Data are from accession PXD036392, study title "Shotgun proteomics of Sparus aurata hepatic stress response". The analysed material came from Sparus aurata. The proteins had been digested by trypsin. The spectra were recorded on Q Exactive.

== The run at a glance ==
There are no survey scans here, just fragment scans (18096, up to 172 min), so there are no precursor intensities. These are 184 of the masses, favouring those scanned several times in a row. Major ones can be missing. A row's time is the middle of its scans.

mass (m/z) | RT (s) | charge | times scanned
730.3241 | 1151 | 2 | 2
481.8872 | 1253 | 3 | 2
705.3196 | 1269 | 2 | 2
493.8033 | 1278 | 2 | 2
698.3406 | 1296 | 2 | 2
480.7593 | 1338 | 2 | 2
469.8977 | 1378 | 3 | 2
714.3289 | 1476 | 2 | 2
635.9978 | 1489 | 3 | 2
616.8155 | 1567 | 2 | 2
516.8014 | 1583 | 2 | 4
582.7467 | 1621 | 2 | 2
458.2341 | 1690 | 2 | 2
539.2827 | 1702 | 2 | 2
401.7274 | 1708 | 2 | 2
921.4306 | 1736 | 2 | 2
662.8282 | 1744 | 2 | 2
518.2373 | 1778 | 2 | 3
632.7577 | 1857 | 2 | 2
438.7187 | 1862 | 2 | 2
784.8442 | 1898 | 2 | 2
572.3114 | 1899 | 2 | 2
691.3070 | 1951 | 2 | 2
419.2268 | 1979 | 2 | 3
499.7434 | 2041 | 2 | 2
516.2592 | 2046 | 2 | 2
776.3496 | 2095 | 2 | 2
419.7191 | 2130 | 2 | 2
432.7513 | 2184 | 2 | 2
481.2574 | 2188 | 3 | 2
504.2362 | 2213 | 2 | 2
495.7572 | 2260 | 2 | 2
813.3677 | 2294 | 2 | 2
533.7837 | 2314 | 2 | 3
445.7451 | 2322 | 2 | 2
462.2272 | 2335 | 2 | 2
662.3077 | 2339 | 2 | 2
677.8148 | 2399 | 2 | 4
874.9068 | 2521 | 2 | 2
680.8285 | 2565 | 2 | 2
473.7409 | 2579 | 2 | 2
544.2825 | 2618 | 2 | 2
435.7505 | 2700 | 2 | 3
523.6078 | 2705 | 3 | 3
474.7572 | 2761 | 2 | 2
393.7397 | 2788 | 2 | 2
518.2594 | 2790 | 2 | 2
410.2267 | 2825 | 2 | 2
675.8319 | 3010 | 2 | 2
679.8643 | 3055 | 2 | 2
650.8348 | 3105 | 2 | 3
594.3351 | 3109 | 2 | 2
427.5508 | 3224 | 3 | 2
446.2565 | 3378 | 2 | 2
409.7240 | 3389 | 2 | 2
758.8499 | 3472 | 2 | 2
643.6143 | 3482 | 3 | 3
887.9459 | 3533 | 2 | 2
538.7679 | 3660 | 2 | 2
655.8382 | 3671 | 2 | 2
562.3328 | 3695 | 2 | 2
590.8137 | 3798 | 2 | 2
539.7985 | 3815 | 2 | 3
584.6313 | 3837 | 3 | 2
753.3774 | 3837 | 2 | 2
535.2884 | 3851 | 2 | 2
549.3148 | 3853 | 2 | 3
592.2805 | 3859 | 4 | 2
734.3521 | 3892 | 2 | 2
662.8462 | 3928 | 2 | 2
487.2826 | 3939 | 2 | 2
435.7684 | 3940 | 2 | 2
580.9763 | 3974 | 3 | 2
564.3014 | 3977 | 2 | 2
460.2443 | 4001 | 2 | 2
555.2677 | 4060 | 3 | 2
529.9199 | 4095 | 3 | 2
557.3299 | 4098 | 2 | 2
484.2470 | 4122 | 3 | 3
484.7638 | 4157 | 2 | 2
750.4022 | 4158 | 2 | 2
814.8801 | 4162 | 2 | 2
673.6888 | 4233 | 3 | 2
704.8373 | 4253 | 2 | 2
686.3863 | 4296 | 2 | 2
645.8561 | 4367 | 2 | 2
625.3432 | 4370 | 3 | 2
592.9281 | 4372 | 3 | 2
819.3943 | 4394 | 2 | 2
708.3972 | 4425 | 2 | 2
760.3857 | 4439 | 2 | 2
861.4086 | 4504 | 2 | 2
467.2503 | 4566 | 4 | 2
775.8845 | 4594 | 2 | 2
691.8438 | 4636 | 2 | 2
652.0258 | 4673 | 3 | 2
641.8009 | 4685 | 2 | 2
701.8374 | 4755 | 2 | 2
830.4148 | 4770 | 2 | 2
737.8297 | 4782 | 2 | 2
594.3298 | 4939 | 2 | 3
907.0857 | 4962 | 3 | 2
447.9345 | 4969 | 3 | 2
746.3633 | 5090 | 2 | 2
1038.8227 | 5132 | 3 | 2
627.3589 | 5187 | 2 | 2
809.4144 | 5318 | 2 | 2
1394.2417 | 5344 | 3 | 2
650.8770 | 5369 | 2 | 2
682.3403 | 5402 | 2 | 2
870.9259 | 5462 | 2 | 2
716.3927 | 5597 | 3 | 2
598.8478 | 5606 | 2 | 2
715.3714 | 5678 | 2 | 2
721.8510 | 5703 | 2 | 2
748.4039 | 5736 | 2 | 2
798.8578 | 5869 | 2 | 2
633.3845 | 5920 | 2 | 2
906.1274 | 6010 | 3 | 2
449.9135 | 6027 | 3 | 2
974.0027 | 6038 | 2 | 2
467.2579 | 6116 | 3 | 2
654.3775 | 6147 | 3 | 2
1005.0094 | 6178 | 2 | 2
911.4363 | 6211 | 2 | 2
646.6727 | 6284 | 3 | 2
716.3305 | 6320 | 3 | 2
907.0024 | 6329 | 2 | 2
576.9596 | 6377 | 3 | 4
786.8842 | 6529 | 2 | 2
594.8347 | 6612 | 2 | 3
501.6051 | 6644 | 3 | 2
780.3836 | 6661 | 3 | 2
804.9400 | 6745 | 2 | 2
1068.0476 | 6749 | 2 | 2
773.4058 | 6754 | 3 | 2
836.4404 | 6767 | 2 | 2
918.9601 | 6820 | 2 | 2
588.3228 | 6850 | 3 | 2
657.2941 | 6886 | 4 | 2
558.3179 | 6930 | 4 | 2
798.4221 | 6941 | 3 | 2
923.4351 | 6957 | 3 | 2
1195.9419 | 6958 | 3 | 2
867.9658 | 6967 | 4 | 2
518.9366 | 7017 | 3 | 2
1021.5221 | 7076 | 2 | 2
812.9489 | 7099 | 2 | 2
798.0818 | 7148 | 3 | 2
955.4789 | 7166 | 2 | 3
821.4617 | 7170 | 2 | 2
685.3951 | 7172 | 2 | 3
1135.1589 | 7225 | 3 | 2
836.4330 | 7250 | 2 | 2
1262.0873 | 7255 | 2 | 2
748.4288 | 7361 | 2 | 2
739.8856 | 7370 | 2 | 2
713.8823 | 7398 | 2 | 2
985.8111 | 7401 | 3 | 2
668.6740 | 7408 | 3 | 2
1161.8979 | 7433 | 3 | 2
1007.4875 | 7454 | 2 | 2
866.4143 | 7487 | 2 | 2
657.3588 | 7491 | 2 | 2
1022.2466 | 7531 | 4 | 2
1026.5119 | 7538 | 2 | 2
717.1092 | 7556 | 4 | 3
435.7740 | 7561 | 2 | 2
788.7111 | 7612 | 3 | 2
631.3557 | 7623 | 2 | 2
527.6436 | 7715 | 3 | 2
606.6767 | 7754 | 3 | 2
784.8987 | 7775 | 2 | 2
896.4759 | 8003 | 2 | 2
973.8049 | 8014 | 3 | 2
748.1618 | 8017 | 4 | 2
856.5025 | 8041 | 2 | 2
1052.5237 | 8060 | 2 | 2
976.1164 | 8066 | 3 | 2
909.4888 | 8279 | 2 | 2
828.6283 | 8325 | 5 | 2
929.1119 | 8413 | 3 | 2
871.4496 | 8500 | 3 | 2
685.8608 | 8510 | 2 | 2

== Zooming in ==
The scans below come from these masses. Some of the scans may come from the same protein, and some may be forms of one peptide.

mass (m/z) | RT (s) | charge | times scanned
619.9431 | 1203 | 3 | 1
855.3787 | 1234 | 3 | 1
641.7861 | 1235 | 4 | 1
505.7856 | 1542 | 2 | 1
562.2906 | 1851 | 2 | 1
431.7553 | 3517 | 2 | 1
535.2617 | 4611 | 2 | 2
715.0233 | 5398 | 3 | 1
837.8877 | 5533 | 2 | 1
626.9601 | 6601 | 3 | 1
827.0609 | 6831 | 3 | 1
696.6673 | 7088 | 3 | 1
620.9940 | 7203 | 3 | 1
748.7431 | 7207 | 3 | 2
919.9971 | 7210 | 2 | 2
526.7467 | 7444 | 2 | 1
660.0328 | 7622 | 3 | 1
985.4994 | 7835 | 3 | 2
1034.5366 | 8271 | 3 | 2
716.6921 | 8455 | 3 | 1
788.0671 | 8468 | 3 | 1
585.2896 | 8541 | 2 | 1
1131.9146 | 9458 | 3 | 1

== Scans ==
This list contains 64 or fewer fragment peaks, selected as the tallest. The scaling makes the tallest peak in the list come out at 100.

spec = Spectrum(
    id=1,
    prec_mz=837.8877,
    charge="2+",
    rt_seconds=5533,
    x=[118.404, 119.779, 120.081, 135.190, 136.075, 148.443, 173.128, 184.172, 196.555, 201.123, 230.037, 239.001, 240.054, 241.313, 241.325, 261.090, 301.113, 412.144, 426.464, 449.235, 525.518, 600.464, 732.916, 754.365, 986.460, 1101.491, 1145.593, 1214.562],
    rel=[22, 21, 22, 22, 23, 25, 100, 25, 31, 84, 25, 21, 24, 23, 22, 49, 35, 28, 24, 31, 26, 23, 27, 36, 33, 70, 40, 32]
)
Top hit: TVMEIDTMGTFNTSK - probable, 90%
Source protein: Peroxisomal 2,4-dienoyl-CoA reductase [(3E)-enoyl-CoA-producing] (DECR2, A0A671WMU6)
Peak identities: 120.081 = imm F, 173.128 = a2, 201.123 = b2, 261.090 = int(ME), 449.235 = y4, 754.365 = y7, 986.460 = y9, 1101.491 = y10, 1214.562 = y11

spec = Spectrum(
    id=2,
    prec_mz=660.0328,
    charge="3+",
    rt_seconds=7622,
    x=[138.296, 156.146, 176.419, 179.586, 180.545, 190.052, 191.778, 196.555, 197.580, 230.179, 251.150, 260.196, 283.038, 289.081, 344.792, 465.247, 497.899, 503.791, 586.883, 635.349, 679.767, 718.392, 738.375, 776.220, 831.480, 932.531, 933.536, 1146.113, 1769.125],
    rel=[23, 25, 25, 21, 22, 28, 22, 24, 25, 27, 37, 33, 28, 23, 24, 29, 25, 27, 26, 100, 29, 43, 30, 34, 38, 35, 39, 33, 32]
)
Top hit: LHVDGLPGGSLTLSLEELK - probable, 90%
Source protein: Sulfite oxidase, mitochondrial (SUOX, A0A671Y9Y1)
Peak identities: 251.150 = b2, 260.196 = y2, 465.247 = b4, 635.349 = b6, 718.392 = y6, 831.480 = y7, 932.531 = y8, 933.536 = y8 13C

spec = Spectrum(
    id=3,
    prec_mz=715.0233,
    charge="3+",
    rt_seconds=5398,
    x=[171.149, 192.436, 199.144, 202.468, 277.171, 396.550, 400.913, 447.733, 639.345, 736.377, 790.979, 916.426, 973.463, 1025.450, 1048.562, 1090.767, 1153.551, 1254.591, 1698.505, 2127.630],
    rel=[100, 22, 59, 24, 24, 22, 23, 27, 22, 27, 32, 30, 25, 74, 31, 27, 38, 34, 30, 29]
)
Top hit: VVLGEYDLTKDDSYEQIR - probable, 90%
Source protein: Proproteinase E-like (LOC115591486, A0A671WL09)
Peak identities: 171.149 = a2, 199.144 = b2, 916.426 = y15 2+, 1025.450 = y8, 1153.551 = y9, 1254.591 = y10

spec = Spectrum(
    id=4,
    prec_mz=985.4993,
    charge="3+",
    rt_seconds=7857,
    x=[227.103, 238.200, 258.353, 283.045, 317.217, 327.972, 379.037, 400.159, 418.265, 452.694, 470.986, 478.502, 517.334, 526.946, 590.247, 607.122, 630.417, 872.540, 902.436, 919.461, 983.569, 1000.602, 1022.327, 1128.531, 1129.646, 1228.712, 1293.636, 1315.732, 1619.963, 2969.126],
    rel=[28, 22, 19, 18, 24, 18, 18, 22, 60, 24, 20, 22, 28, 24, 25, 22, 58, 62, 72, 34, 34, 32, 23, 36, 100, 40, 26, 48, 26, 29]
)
Top hit: QTAPIHAEAPEFTDMSVEQEILVTGIK - probable, 90%
Source protein: ATP synthase subunit beta (ATP5F1B, A0A671YXY2)
Peak identities: 227.103 = int(PE), 317.217 = y3, 418.265 = y4, 517.334 = y5, 590.247 = int(PEFTD), 630.417 = y6, 872.540 = y8, 902.436 = b9-NH3, 919.461 = b9, 983.569 = y9-NH3, 1000.602 = y9, 1128.531 = b11-NH3, 1129.646 = y10, 1228.712 = y11, 1315.732 = y12

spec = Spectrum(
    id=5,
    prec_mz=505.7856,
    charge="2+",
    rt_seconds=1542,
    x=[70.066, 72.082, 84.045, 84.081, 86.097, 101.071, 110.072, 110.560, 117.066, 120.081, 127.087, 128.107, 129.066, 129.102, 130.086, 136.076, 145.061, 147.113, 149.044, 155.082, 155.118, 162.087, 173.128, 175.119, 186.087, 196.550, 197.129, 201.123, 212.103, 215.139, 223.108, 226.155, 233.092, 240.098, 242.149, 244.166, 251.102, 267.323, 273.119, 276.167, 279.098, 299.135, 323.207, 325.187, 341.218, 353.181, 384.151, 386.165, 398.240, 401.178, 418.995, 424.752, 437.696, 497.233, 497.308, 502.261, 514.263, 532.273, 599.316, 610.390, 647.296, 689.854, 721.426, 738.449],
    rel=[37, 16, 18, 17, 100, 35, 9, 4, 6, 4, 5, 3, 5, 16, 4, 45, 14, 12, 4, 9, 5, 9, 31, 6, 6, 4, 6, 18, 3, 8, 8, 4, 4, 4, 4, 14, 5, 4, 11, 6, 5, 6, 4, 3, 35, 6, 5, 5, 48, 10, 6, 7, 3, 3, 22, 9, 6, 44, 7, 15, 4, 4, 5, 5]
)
Top hit: SGQQIVGPPK - confident, 99%
Source protein: NSFL1 cofactor p47 (NSFL1C, A0A671WXW5)
Peak identities: 70.066 = imm P, 72.082 = imm V, 84.045 = imm Q-NH3, 84.081 = imm K-NH3, 86.097 = imm L/I, 101.071 = imm Q, 117.066 = a2, 127.087 = int(GP-CO), 129.102 = y1-H2O, 130.086 = y1-NH3, 145.061 = b2, 147.113 = y1, 155.082 = int(GP), 186.087 = int(GQ), 226.155 = y2-H2O, 242.149 = int(QI), 244.166 = y2, 273.119 = b3, 323.207 = y3-H2O, 341.218 = y3, 384.151 = b4-NH3, 398.240 = y4, 401.178 = b4, 497.233 = b5-NH3, 497.308 = y5, 514.263 = b5, 610.390 = y6, 721.426 = y7-NH3, 738.449 = y7

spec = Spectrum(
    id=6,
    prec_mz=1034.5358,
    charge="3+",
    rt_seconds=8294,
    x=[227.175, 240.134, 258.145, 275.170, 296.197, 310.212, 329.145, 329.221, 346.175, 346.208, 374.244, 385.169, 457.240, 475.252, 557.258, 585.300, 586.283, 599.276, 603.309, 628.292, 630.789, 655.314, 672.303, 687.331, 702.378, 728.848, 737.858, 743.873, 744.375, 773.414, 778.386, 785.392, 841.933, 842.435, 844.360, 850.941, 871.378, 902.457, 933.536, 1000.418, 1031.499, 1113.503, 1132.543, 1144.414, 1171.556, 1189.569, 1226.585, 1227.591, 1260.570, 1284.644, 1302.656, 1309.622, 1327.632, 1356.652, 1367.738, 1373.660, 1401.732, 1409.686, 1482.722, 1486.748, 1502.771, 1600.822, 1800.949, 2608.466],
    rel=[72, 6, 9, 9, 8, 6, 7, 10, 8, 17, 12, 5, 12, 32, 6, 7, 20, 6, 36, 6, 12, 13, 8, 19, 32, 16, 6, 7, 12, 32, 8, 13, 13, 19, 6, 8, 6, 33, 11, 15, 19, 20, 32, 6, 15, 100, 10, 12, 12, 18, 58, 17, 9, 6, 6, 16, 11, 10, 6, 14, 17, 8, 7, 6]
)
Top hit: IIFPTADDKDQELITVIGTEEAVQEAQK - confident, 99%
Source protein: Vigilin (HDLBP, A0A671VJ82)
Peak identities: 227.175 = b2, 258.145 = y2-NH3, 275.170 = y2, 329.145 = int(QEA), 346.175 = int(FPT), 346.208 = y3, 374.244 = b3, 385.169 = int(PTAD), 457.240 = y4-H2O, 475.252 = y4, 585.300 = y5-H2O, 586.283 = y5-NH3, 603.309 = y5, 628.292 = int(PTADDK), 687.331 = b12 2+, 702.378 = y6, 743.873 = b13 2+, 773.414 = y7, 841.933 = b15-H2O 2+, 842.435 = b15-NH3 2+, 850.941 = b15 2+, 902.457 = y8, 1031.499 = y9, 1132.543 = y10, 1171.556 = y11-H2O, 1189.569 = y11, 1227.591 = b11-NH3, 1284.644 = y12-H2O, 1302.656 = y12, 1373.660 = b12, 1401.732 = y13, 1486.748 = b13, 1502.771 = y14

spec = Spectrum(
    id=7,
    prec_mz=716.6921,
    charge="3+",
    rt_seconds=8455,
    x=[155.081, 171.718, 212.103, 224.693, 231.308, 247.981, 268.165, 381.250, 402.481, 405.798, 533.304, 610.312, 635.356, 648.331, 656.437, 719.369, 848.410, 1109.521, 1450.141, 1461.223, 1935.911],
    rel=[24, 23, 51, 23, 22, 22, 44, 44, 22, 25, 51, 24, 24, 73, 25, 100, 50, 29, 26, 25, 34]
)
Top hit: PGILLGDEFPNFEADTTVGR - probable, 90%
Source protein: Peroxiredoxin-6 (prdx6, A0A671V7L5)
Peak identities: 155.081 = b2, 212.103 = int(PN), 268.165 = b3, 381.250 = b4, 533.304 = y5, 648.331 = y6, 719.369 = y7, 848.410 = y8, 1109.521 = y10

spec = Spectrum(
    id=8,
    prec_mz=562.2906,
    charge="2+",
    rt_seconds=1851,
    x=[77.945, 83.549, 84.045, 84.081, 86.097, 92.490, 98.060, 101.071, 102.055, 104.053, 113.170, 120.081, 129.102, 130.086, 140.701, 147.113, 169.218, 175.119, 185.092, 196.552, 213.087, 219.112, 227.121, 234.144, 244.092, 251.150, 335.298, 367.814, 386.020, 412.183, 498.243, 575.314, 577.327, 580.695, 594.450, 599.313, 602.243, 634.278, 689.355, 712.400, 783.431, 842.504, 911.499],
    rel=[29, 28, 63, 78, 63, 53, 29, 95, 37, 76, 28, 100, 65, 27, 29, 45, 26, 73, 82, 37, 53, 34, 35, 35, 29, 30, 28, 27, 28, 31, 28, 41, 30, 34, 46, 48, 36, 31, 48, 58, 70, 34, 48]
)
Top hit: DPQALSDHLK - confident, 99%
Source protein: Stress-induced-phosphoprotein 1 (STIP1, A0A671U2K8)
Peak identities: 84.045 = imm Q-NH3, 84.081 = imm K-NH3, 86.097 = imm L/I, 101.071 = imm Q, 129.102 = y1-H2O, 130.086 = y1-NH3, 147.113 = y1, 185.092 = a2, 213.087 = b2, 412.183 = b4, 599.313 = y5, 712.400 = y6, 783.431 = y7, 911.499 = y8

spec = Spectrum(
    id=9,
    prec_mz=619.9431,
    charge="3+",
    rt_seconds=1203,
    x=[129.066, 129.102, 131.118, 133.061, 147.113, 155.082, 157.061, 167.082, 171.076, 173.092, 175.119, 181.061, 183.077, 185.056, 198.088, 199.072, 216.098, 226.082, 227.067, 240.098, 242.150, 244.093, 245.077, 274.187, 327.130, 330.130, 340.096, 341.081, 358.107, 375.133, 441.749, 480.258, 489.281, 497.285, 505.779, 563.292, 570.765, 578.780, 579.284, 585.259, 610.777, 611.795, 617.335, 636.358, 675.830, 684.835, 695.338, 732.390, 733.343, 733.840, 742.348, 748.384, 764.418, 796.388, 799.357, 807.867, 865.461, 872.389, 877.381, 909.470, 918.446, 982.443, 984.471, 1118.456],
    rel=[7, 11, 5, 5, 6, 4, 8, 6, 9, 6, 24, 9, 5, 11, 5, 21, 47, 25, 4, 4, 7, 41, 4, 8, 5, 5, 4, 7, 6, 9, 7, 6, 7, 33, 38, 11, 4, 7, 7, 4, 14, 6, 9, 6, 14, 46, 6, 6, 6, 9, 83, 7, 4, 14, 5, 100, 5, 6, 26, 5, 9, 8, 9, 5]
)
Top hit: NEMDENDQTQRPPQR - confident, 99%
Source protein: Y-box binding protein 2 (YBX2, A0A671W9V7)
Peak identities: 175.119 = y1, 216.098 = a2, 226.082 = b2-H2O, 227.067 = b2-NH3, 244.093 = b2, 245.077 = int(DE), 358.107 = b3-NH3, 375.133 = b3, 441.749 = y7 2+, 480.258 = y4-NH3, 497.285 = y4, 505.779 = y8 2+, 563.292 = y9 2+, 611.795 = y10-NH3 2+, 636.358 = y5-NH3, 675.830 = y11-H2O 2+, 684.835 = y11 2+, 733.343 = y12-H2O 2+, 733.840 = y12-NH3 2+, 742.348 = y12 2+, 764.418 = y6-NH3, 799.357 = y13-NH3 2+, 807.867 = y13 2+, 865.461 = y7-NH3, 872.389 = y14 2+
Further peaks fit a co-eluting peptide: EAEITTM(ox)DGKK/2 at m/z 619.80, with 147.113 = y1, 330.130 = b3, 695.338 = y6, 796.388 = y7, 909.470 = y8

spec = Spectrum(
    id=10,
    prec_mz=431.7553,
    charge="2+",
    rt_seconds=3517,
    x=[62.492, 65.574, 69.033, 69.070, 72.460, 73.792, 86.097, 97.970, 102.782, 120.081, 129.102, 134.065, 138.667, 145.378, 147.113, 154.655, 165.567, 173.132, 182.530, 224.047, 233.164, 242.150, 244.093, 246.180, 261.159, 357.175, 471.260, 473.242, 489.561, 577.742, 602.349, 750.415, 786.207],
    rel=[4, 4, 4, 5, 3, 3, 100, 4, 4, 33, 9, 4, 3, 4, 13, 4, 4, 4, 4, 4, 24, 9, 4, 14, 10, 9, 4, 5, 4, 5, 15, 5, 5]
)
Top hit: IFLQDVK - possible, 60%
Peak identities: 86.097 = imm L/I, 120.081 = imm F, 129.102 = y1-H2O, 147.113 = y1, 233.164 = a2, 242.150 = int(LQ), 244.093 = int(QD), 246.180 = y2, 261.159 = b2, 357.175 = int(LQD), 471.260 = y4-H2O, 602.349 = y5

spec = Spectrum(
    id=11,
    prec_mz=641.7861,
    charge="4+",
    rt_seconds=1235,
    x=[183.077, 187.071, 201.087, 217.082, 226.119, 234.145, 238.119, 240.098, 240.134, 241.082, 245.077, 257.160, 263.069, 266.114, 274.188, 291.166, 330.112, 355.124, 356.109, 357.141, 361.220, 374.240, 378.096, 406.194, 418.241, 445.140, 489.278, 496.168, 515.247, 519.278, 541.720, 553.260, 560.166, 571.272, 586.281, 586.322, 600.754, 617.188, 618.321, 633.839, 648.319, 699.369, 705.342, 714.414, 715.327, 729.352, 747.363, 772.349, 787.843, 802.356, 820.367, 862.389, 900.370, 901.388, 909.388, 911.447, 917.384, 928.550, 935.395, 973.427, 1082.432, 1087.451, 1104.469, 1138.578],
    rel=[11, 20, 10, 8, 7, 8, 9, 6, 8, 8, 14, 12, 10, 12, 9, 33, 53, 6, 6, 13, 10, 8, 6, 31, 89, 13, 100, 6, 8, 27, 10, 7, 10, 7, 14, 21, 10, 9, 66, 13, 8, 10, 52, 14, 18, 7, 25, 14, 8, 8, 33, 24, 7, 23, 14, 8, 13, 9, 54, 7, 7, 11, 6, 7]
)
Top hit: KQEEAEGEADKTEEQDEEAGSVR - confident, 99%
Source protein: E3 UFM1-protein ligase 1 (UFL1, A0A671U920)
Peak identities: 187.071 = int(EG), 217.082 = int(DE-CO), 240.134 = b2-NH3, 245.077 = int(DE), 257.160 = b2, 274.188 = y2, 361.220 = y3, 418.241 = y4, 489.278 = y5, 515.247 = b4, 586.281 = b5, 618.321 = y6, 715.327 = b6, 729.352 = y7-H2O, 747.363 = y7, 772.349 = b7, 787.843 = b14 2+, 862.389 = y8, 901.388 = b8, 909.388 = b16 2+, 973.427 = y9-NH3, 1087.451 = b10
Further peaks fit a co-eluting peptide: EAM(ox)DDGEIDGSK/2 at m/z 641.76, with 201.087 = b2, 234.145 = y2, 291.166 = y3, 406.194 = y4, 519.278 = y5, 648.319 = y6, 705.342 = y7, 820.367 = y8, 935.395 = y9, 1082.432 = y10

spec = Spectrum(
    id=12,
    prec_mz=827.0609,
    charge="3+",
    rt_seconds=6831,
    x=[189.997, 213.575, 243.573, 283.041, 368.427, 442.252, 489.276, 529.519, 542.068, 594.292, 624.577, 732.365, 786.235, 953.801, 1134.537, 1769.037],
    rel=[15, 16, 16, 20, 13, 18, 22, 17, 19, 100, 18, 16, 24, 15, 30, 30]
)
Top hit: GGPPFAFVQFEDPRDSQDAVSGR - possible, 60%
Source protein: Splicing factor, arginine/serine-rich 1 (srsf1b, A0A671WQC9), if the peptide is right
Peak identities: 489.276 = y5, 594.292 = y11 2+, 732.365 = y7, 1134.537 = y20 2+

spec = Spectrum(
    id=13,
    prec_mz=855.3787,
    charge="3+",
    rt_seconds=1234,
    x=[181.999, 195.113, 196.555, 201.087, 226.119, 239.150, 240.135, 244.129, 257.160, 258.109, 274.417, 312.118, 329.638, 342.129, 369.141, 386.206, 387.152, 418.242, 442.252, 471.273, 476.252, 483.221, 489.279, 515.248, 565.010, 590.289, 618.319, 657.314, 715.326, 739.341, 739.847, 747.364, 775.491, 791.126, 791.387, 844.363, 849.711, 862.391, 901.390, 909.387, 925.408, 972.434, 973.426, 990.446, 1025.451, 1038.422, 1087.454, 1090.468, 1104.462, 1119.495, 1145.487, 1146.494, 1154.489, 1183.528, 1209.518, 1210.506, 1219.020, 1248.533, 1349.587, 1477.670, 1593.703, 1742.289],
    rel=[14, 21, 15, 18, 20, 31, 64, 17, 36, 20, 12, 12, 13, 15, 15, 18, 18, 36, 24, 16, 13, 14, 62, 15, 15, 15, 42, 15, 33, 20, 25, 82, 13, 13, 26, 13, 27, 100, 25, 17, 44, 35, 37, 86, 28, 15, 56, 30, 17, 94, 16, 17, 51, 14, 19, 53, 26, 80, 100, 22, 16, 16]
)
The same neutral mass as scan 11, at another charge and at about the same time. Shared peaks include scan 11's b8, b10, b16 2+, y4, y5, y6, y7 and y8.
Top hit: KQEEAEGEADKTEEQDEEAGSVR - confident, 99%
Source protein: E3 UFM1-protein ligase 1 (UFL1, A0A671U920)
Peak identities: 201.087 = int(EA), 239.150 = b2-H2O, 240.135 = b2-NH3, 244.129 = int(DK), 257.160 = b2, 258.109 = int(QE), 369.141 = int(QEE-H2O), 386.206 = b3, 387.152 = int(QEE), 418.242 = y4, 471.273 = y5-H2O, 489.279 = y5, 515.248 = b4, 618.319 = y6, 715.326 = b6, 739.341 = y13 2+, 739.847 = y13 2+ 13C, 747.364 = y7, 849.711 = precursor-NH3 3+, 862.391 = y8, 901.390 = b8, 909.387 = b16 2+, 925.408 = y17 2+, 972.434 = b9, 973.426 = y9-NH3, 990.446 = y9, 1025.451 = y19 2+, 1038.422 = b18 2+, 1087.454 = b10, 1119.495 = y10, 1145.487 = y21-H2O 2+, 1154.489 = y21 2+, 1209.518 = y22-H2O 2+, 1248.533 = y11, 1349.587 = y12, 1477.670 = y13

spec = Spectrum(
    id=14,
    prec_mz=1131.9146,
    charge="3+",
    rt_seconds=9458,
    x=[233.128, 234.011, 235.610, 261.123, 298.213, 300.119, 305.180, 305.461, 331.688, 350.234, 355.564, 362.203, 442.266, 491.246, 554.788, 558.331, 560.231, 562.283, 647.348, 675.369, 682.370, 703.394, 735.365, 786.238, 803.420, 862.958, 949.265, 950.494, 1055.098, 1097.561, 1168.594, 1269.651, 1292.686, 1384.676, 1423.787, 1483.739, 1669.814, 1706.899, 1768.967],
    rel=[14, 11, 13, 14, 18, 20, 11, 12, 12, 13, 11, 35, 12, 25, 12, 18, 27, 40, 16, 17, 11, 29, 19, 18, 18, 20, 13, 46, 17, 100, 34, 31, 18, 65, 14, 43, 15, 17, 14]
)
Top hit: LLAPYPSDPALATLVDSWVDTAFFQLAEGSAK - confident, 99%
Source protein: Aminoacyl tRNA synthetase complex interacting multifunctional protein 2 (AIMP2, A0A671XE01)
Peak identities: 233.128 = int(PY-CO), 261.123 = int(PY), 298.213 = b3, 300.119 = int(PSD), 305.180 = y3, 362.203 = y4, 491.246 = y5, 558.331 = b5, 560.231 = int(PYPSD), 562.283 = y6, 675.369 = y7, 803.420 = y8, 950.494 = y9, 1097.561 = y10, 1168.594 = y11, 1269.651 = y12, 1292.686 = b13-H2O, 1384.676 = y13, 1423.787 = b14, 1483.739 = y14, 1669.814 = y15, 1706.899 = b17-H2O

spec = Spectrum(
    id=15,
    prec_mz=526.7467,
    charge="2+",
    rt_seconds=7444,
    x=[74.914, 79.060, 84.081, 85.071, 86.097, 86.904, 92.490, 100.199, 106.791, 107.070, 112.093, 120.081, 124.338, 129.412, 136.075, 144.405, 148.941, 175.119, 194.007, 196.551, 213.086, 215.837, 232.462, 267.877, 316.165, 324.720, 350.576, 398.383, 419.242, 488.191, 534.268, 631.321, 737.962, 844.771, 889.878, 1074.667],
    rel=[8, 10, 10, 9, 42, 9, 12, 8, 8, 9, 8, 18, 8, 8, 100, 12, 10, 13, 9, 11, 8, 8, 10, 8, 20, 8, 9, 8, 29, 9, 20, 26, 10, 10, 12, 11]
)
Top hit: (pyro)-QFYPDMIR - probable, 95%
Source protein: Methanethiol oxidase (SELENBP1, A0A671U4Y0)
Peak identities: 86.097 = imm L/I, 120.081 = imm F, 136.075 = imm Y, 175.119 = y1, 213.086 = int(PD), 316.165 = y5 2+, 419.242 = y3, 534.268 = y4, 631.321 = y5

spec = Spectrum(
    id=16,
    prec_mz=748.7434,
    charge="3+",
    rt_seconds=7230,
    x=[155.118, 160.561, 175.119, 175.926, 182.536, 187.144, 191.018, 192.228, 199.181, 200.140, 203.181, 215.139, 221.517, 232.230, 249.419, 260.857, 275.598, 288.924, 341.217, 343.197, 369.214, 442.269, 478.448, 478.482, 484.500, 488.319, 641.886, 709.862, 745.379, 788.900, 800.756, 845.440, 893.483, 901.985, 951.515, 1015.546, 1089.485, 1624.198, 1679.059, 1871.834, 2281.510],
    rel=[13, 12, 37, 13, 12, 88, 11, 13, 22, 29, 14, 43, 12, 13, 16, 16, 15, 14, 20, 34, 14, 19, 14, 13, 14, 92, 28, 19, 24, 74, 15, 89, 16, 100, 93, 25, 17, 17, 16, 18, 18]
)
Top hit: TLQVLLSANESTLRDDISLR - probable, 90%
Source protein: Fumarylacetoacetase (FAH, A0A671THB9)
Peak identities: 175.119 = y1, 187.144 = a2, 215.139 = b2, 341.217 = int(LQV), 343.197 = b3, 442.269 = b4, 488.319 = y4, 709.862 = y12 2+, 745.379 = y13 2+, 788.900 = y14 2+, 845.440 = y15 2+, 901.985 = y16 2+, 951.515 = y17 2+, 1015.546 = y18 2+

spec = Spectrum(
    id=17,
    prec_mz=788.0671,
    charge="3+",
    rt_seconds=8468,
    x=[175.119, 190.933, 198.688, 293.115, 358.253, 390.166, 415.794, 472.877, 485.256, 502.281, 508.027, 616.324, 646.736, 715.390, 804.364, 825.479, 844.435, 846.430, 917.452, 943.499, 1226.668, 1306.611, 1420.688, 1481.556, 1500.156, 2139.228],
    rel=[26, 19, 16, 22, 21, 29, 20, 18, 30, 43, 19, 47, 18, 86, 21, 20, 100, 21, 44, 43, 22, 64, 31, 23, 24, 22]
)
Top hit: AFLDYHGLPYEIVEVNPVMR - probable, 90%
Source protein: Prostaglandin E synthase 2 (PTGES2, A0A671X7G7)
Peak identities: 175.119 = y1, 293.115 = int(YE), 390.166 = int(PYE), 485.256 = y4-NH3, 502.281 = y4, 616.324 = y5, 715.390 = y6, 804.364 = b7, 844.435 = y7, 917.452 = b8, 943.499 = y8, 1306.611 = b11

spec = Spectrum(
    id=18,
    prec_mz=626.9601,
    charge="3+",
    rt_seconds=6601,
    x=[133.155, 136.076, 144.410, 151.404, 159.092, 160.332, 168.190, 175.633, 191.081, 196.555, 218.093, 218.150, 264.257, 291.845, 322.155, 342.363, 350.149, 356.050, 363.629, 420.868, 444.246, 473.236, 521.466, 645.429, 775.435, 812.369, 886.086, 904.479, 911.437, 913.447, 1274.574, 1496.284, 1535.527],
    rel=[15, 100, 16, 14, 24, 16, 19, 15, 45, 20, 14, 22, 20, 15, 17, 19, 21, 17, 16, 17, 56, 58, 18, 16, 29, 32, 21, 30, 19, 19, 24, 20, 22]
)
Top hit: GGVYDITDFVAMHPGGDK - possible, 60%
Source protein: Sulfite oxidase, mitochondrial (SUOX, A0A671Y9Y1), if the peptide is right
Peak identities: 136.076 = imm Y, 473.236 = y5, 812.369 = y8, 911.437 = y9, 1274.574 = y12

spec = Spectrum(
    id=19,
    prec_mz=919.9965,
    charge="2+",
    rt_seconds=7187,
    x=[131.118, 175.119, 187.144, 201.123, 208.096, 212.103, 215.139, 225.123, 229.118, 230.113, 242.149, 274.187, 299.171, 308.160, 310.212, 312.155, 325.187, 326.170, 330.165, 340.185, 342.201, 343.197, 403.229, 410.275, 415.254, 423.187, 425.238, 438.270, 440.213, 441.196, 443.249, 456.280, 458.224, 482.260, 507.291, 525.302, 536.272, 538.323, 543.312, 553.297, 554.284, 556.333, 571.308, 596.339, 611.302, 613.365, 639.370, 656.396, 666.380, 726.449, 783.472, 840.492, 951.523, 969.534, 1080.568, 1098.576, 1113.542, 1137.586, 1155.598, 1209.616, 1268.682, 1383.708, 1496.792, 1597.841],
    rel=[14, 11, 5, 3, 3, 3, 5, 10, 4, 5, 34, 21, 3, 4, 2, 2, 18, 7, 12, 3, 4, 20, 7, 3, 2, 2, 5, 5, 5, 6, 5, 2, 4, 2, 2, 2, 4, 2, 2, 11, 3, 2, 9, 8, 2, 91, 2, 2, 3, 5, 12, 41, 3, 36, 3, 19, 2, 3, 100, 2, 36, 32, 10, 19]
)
Top hit: LQTLDLGEEGGIPLEVR - confident, 99%
Source protein: Methanethiol oxidase (SELENBP1, A0A671U4Y0)
Peak identities: 175.119 = y1, 187.144 = int(TL-CO), 201.123 = int(LD-CO), 212.103 = int(QT-H2O), 215.139 = int(TL), 225.123 = b2-NH3, 229.118 = int(LD), 230.113 = int(QT), 242.149 = b2, 274.187 = y2, 312.155 = int(TLD-H2O), 325.187 = b3-H2O, 326.170 = b3-NH3, 330.165 = int(TLD), 340.185 = int(PLE), 342.201 = int(LDL), 343.197 = b3, 403.229 = y3, 438.270 = b4-H2O, 443.249 = int(TLDL), 456.280 = b4, 458.224 = int(QTLD), 543.312 = a5, 553.297 = b5-H2O, 554.284 = b5-NH3, 571.308 = b5, 596.339 = y5-NH3, 613.365 = y5, 666.380 = b6-H2O, 726.449 = y6, 783.472 = y7, 840.492 = y8, 951.523 = y9-H2O, 969.534 = y9, 1080.568 = y10-H2O, 1098.576 = y10, 1113.542 = b11, 1137.586 = y11-H2O, 1155.598 = y11, 1268.682 = y12, 1383.708 = y13, 1496.792 = y14, 1597.841 = y15

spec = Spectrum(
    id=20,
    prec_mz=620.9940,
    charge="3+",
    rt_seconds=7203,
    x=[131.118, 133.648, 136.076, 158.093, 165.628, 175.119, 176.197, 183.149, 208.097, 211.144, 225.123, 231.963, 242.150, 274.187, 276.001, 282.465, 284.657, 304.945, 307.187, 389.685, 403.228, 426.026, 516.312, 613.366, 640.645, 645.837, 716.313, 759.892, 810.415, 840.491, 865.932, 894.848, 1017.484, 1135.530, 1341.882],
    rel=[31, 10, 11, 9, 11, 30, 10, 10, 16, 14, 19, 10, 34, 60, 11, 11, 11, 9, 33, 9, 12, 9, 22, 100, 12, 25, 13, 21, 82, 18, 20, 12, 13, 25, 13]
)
Relative to scan 19, this peptide measures about 21.98 Da heavier. Recurring here: scan 19's b2, y1, y2, y3, y5 and y8. Moved by the same mass: that scan's b11 to 1135.530.
Top hit: LQTLDLGEEGGIPLEVR + a sodium ion in place of a proton (+21.982 Da) (site open) - probable, 90%
Source protein: Methanethiol oxidase (SELENBP1, A0A671U4Y0)
Peak identities: 158.093 = y1-NH3, 175.119 = y1, 183.149 = int(IP-CO), 211.144 = int(IP), 225.123 = b2-NH3, 242.150 = b2, 274.187 = y2, 307.187 = y5 2+, 403.228 = y3, 516.312 = y4, 613.366 = y5, 645.837 = y12 2+, 759.892 = y14 2+, 810.415 = y15 2+, 840.491 = y8, 865.932 = y16-NH3 2+, 1135.530 = b11

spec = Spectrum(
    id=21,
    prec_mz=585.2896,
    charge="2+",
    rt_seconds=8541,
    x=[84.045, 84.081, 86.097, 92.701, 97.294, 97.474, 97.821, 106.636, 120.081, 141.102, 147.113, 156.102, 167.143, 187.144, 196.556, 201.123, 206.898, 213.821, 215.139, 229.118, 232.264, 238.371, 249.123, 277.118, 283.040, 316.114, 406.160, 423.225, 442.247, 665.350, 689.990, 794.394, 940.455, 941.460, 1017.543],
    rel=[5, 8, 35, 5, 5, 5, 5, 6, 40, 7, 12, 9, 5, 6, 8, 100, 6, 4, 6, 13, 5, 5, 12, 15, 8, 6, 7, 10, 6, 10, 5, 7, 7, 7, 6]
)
Top hit: DIFEEIFEK - confident, 99%
Source protein: Isocitrate dehydrogenase [NADP] (IDH2, A0A671WTN6)
Peak identities: 84.045 = imm E-H2O, 84.081 = imm K-NH3, 86.097 = imm L/I, 120.081 = imm F, 147.113 = y1, 201.123 = a2, 229.118 = b2, 249.123 = int(FE-CO), 277.118 = int(FE), 406.160 = int(FEE), 423.225 = y3, 665.350 = y5, 794.394 = y6, 941.460 = y7

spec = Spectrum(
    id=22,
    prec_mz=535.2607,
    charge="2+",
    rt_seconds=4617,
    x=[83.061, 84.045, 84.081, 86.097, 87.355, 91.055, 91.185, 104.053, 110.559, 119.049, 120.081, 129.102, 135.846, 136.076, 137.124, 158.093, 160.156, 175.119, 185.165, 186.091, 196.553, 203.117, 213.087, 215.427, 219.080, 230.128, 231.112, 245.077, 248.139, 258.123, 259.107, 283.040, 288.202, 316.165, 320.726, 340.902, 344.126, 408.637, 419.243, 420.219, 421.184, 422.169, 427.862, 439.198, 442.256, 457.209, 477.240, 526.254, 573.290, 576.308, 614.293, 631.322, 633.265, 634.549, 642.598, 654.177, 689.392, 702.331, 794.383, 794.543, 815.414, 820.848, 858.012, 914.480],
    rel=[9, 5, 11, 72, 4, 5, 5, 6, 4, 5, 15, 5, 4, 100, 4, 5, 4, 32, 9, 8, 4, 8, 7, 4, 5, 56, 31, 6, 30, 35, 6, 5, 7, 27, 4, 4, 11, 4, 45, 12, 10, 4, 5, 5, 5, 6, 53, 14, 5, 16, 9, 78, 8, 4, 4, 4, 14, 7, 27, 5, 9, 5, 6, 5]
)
Relative to scan 15, this peptide measures about 17.03 Da heavier. The peaks in common include scan 15's y1, y3, y5 and y5 2+.
Top hit: QFYPDMIR - confident, 99%
Source protein: Methanethiol oxidase (SELENBP1, A0A671U4Y0)
Peak identities: 84.045 = imm Q-NH3, 86.097 = imm L/I, 104.053 = imm M, 120.081 = imm F, 136.076 = imm Y, 158.093 = y1-NH3, 175.119 = y1, 213.087 = int(PD), 248.139 = a2, 258.123 = b2-H2O, 259.107 = b2-NH3, 288.202 = y2, 316.165 = y5 2+, 344.126 = int(PDM), 419.243 = y3, 421.184 = b3-H2O, 422.169 = b3-NH3, 439.198 = b3, 457.209 = int(PDMI), 526.254 = precursor-H2O 2+, 614.293 = y5-NH3, 631.322 = y5, 633.265 = b5-H2O, 794.383 = y6
Further peaks fit a co-eluting peptide: KTDIDEIVLVGGSTR/3 at m/z 534.96, with 420.219 = y4, 477.240 = y5, 573.290 = b5, 576.308 = y6, 689.392 = y7, 702.331 = b6, 815.414 = b7, 914.480 = b8

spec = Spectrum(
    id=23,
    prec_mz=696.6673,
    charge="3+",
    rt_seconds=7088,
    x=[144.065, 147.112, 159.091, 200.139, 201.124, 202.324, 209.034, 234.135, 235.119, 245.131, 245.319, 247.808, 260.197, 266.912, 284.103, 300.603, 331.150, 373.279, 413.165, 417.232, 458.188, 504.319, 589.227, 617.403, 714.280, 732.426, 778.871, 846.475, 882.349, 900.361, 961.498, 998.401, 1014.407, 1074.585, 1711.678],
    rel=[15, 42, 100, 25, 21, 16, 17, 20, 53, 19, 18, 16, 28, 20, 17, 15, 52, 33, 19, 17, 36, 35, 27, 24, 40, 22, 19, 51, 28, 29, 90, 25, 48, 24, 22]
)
Top hit: HPNYN(deam)SWNIDNDIMLIK - possible, 55%; HPN(deam)YNSWNIDNDIMLIK - possible, 40%
The doubt is over which residue is modified.
Source protein: trypsin (LOC115566653, A0A671WLF8)
Peak identities, assuming the first: 147.112 = y1, 159.091 = imm W, 235.119 = b2, 245.131 = int(IM), 260.197 = y2, 331.150 = b3-H2O, 373.279 = y3, 458.188 = int(IDND), 504.319 = y4, 617.403 = y5, 714.280 = b6, 732.426 = y6, 846.475 = y7, 882.349 = b7-H2O, 900.361 = b7, 961.498 = y8, 1014.407 = b8, 1074.585 = y9

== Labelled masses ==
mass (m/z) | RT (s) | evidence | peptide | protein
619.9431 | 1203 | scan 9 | NEMDENDQTQRPPQR | YBX2
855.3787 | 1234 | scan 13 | KQEEAEGEADKTEEQDEEAGSVR | UFL1
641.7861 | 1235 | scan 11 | KQEEAEGEADKTEEQDEEAGSVR | UFL1
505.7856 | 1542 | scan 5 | SGQQIVGPPK | NSFL1C
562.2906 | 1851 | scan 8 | DPQALSDHLK | STIP1
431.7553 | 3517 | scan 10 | IFLQDVK (uncertain) | -
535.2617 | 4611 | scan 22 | QFYPDMIR | SELENBP1
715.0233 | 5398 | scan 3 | VVLGEYDLTKDDSYEQIR | Proproteinase E-like (A0A671WL09)
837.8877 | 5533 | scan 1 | TVMEIDTMGTFNTSK | DECR2
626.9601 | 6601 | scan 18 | GGVYDITDFVAMHPGGDK (uncertain) | SUOX, if the peptide is right
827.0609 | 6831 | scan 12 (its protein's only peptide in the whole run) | GGPPFAFVQFEDPRDSQDAVSGR (uncertain) | srsf1b, if the peptide is right (rests on one peptide)
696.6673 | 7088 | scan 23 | HPNYN(deam)SWNIDNDIMLIK (site uncertain) | trypsin (A0A671WLF8)
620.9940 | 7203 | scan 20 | LQTLDLGEEGGIPLEVR plus a sodium ion in place of a proton (+21.982 Da), site not determined | SELENBP1
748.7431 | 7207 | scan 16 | TLQVLLSANESTLRDDISLR | FAH
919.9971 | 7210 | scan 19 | LQTLDLGEEGGIPLEVR | SELENBP1
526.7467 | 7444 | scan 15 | (pyro)-QFYPDMIR | SELENBP1
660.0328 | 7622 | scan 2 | LHVDGLPGGSLTLSLEELK | SUOX
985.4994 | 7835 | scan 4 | QTAPIHAEAPEFTDMSVEQEILVTGIK | ATP5F1B
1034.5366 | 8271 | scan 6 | IIFPTADDKDQELITVIGTEEAVQEAQK | HDLBP
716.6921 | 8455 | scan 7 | PGILLGDEFPNFEADTTVGR | prdx6
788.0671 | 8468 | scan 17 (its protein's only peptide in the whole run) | AFLDYHGLPYEIVEVNPVMR | PTGES2 (rests on one peptide)
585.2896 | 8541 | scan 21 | DIFEEIFEK | IDH2
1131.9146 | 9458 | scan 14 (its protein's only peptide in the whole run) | LLAPYPSDPALATLVDSWVDTAFFQLAEGSAK | AIMP2 (rests on one peptide)

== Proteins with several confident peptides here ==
- Scans 15, 19, 20 and 22: 2 peptides of Methanethiol oxidase (SELENBP1, A0A671U4Y0). These scans cover residues 239-255 and 400-407 of its 460 residues.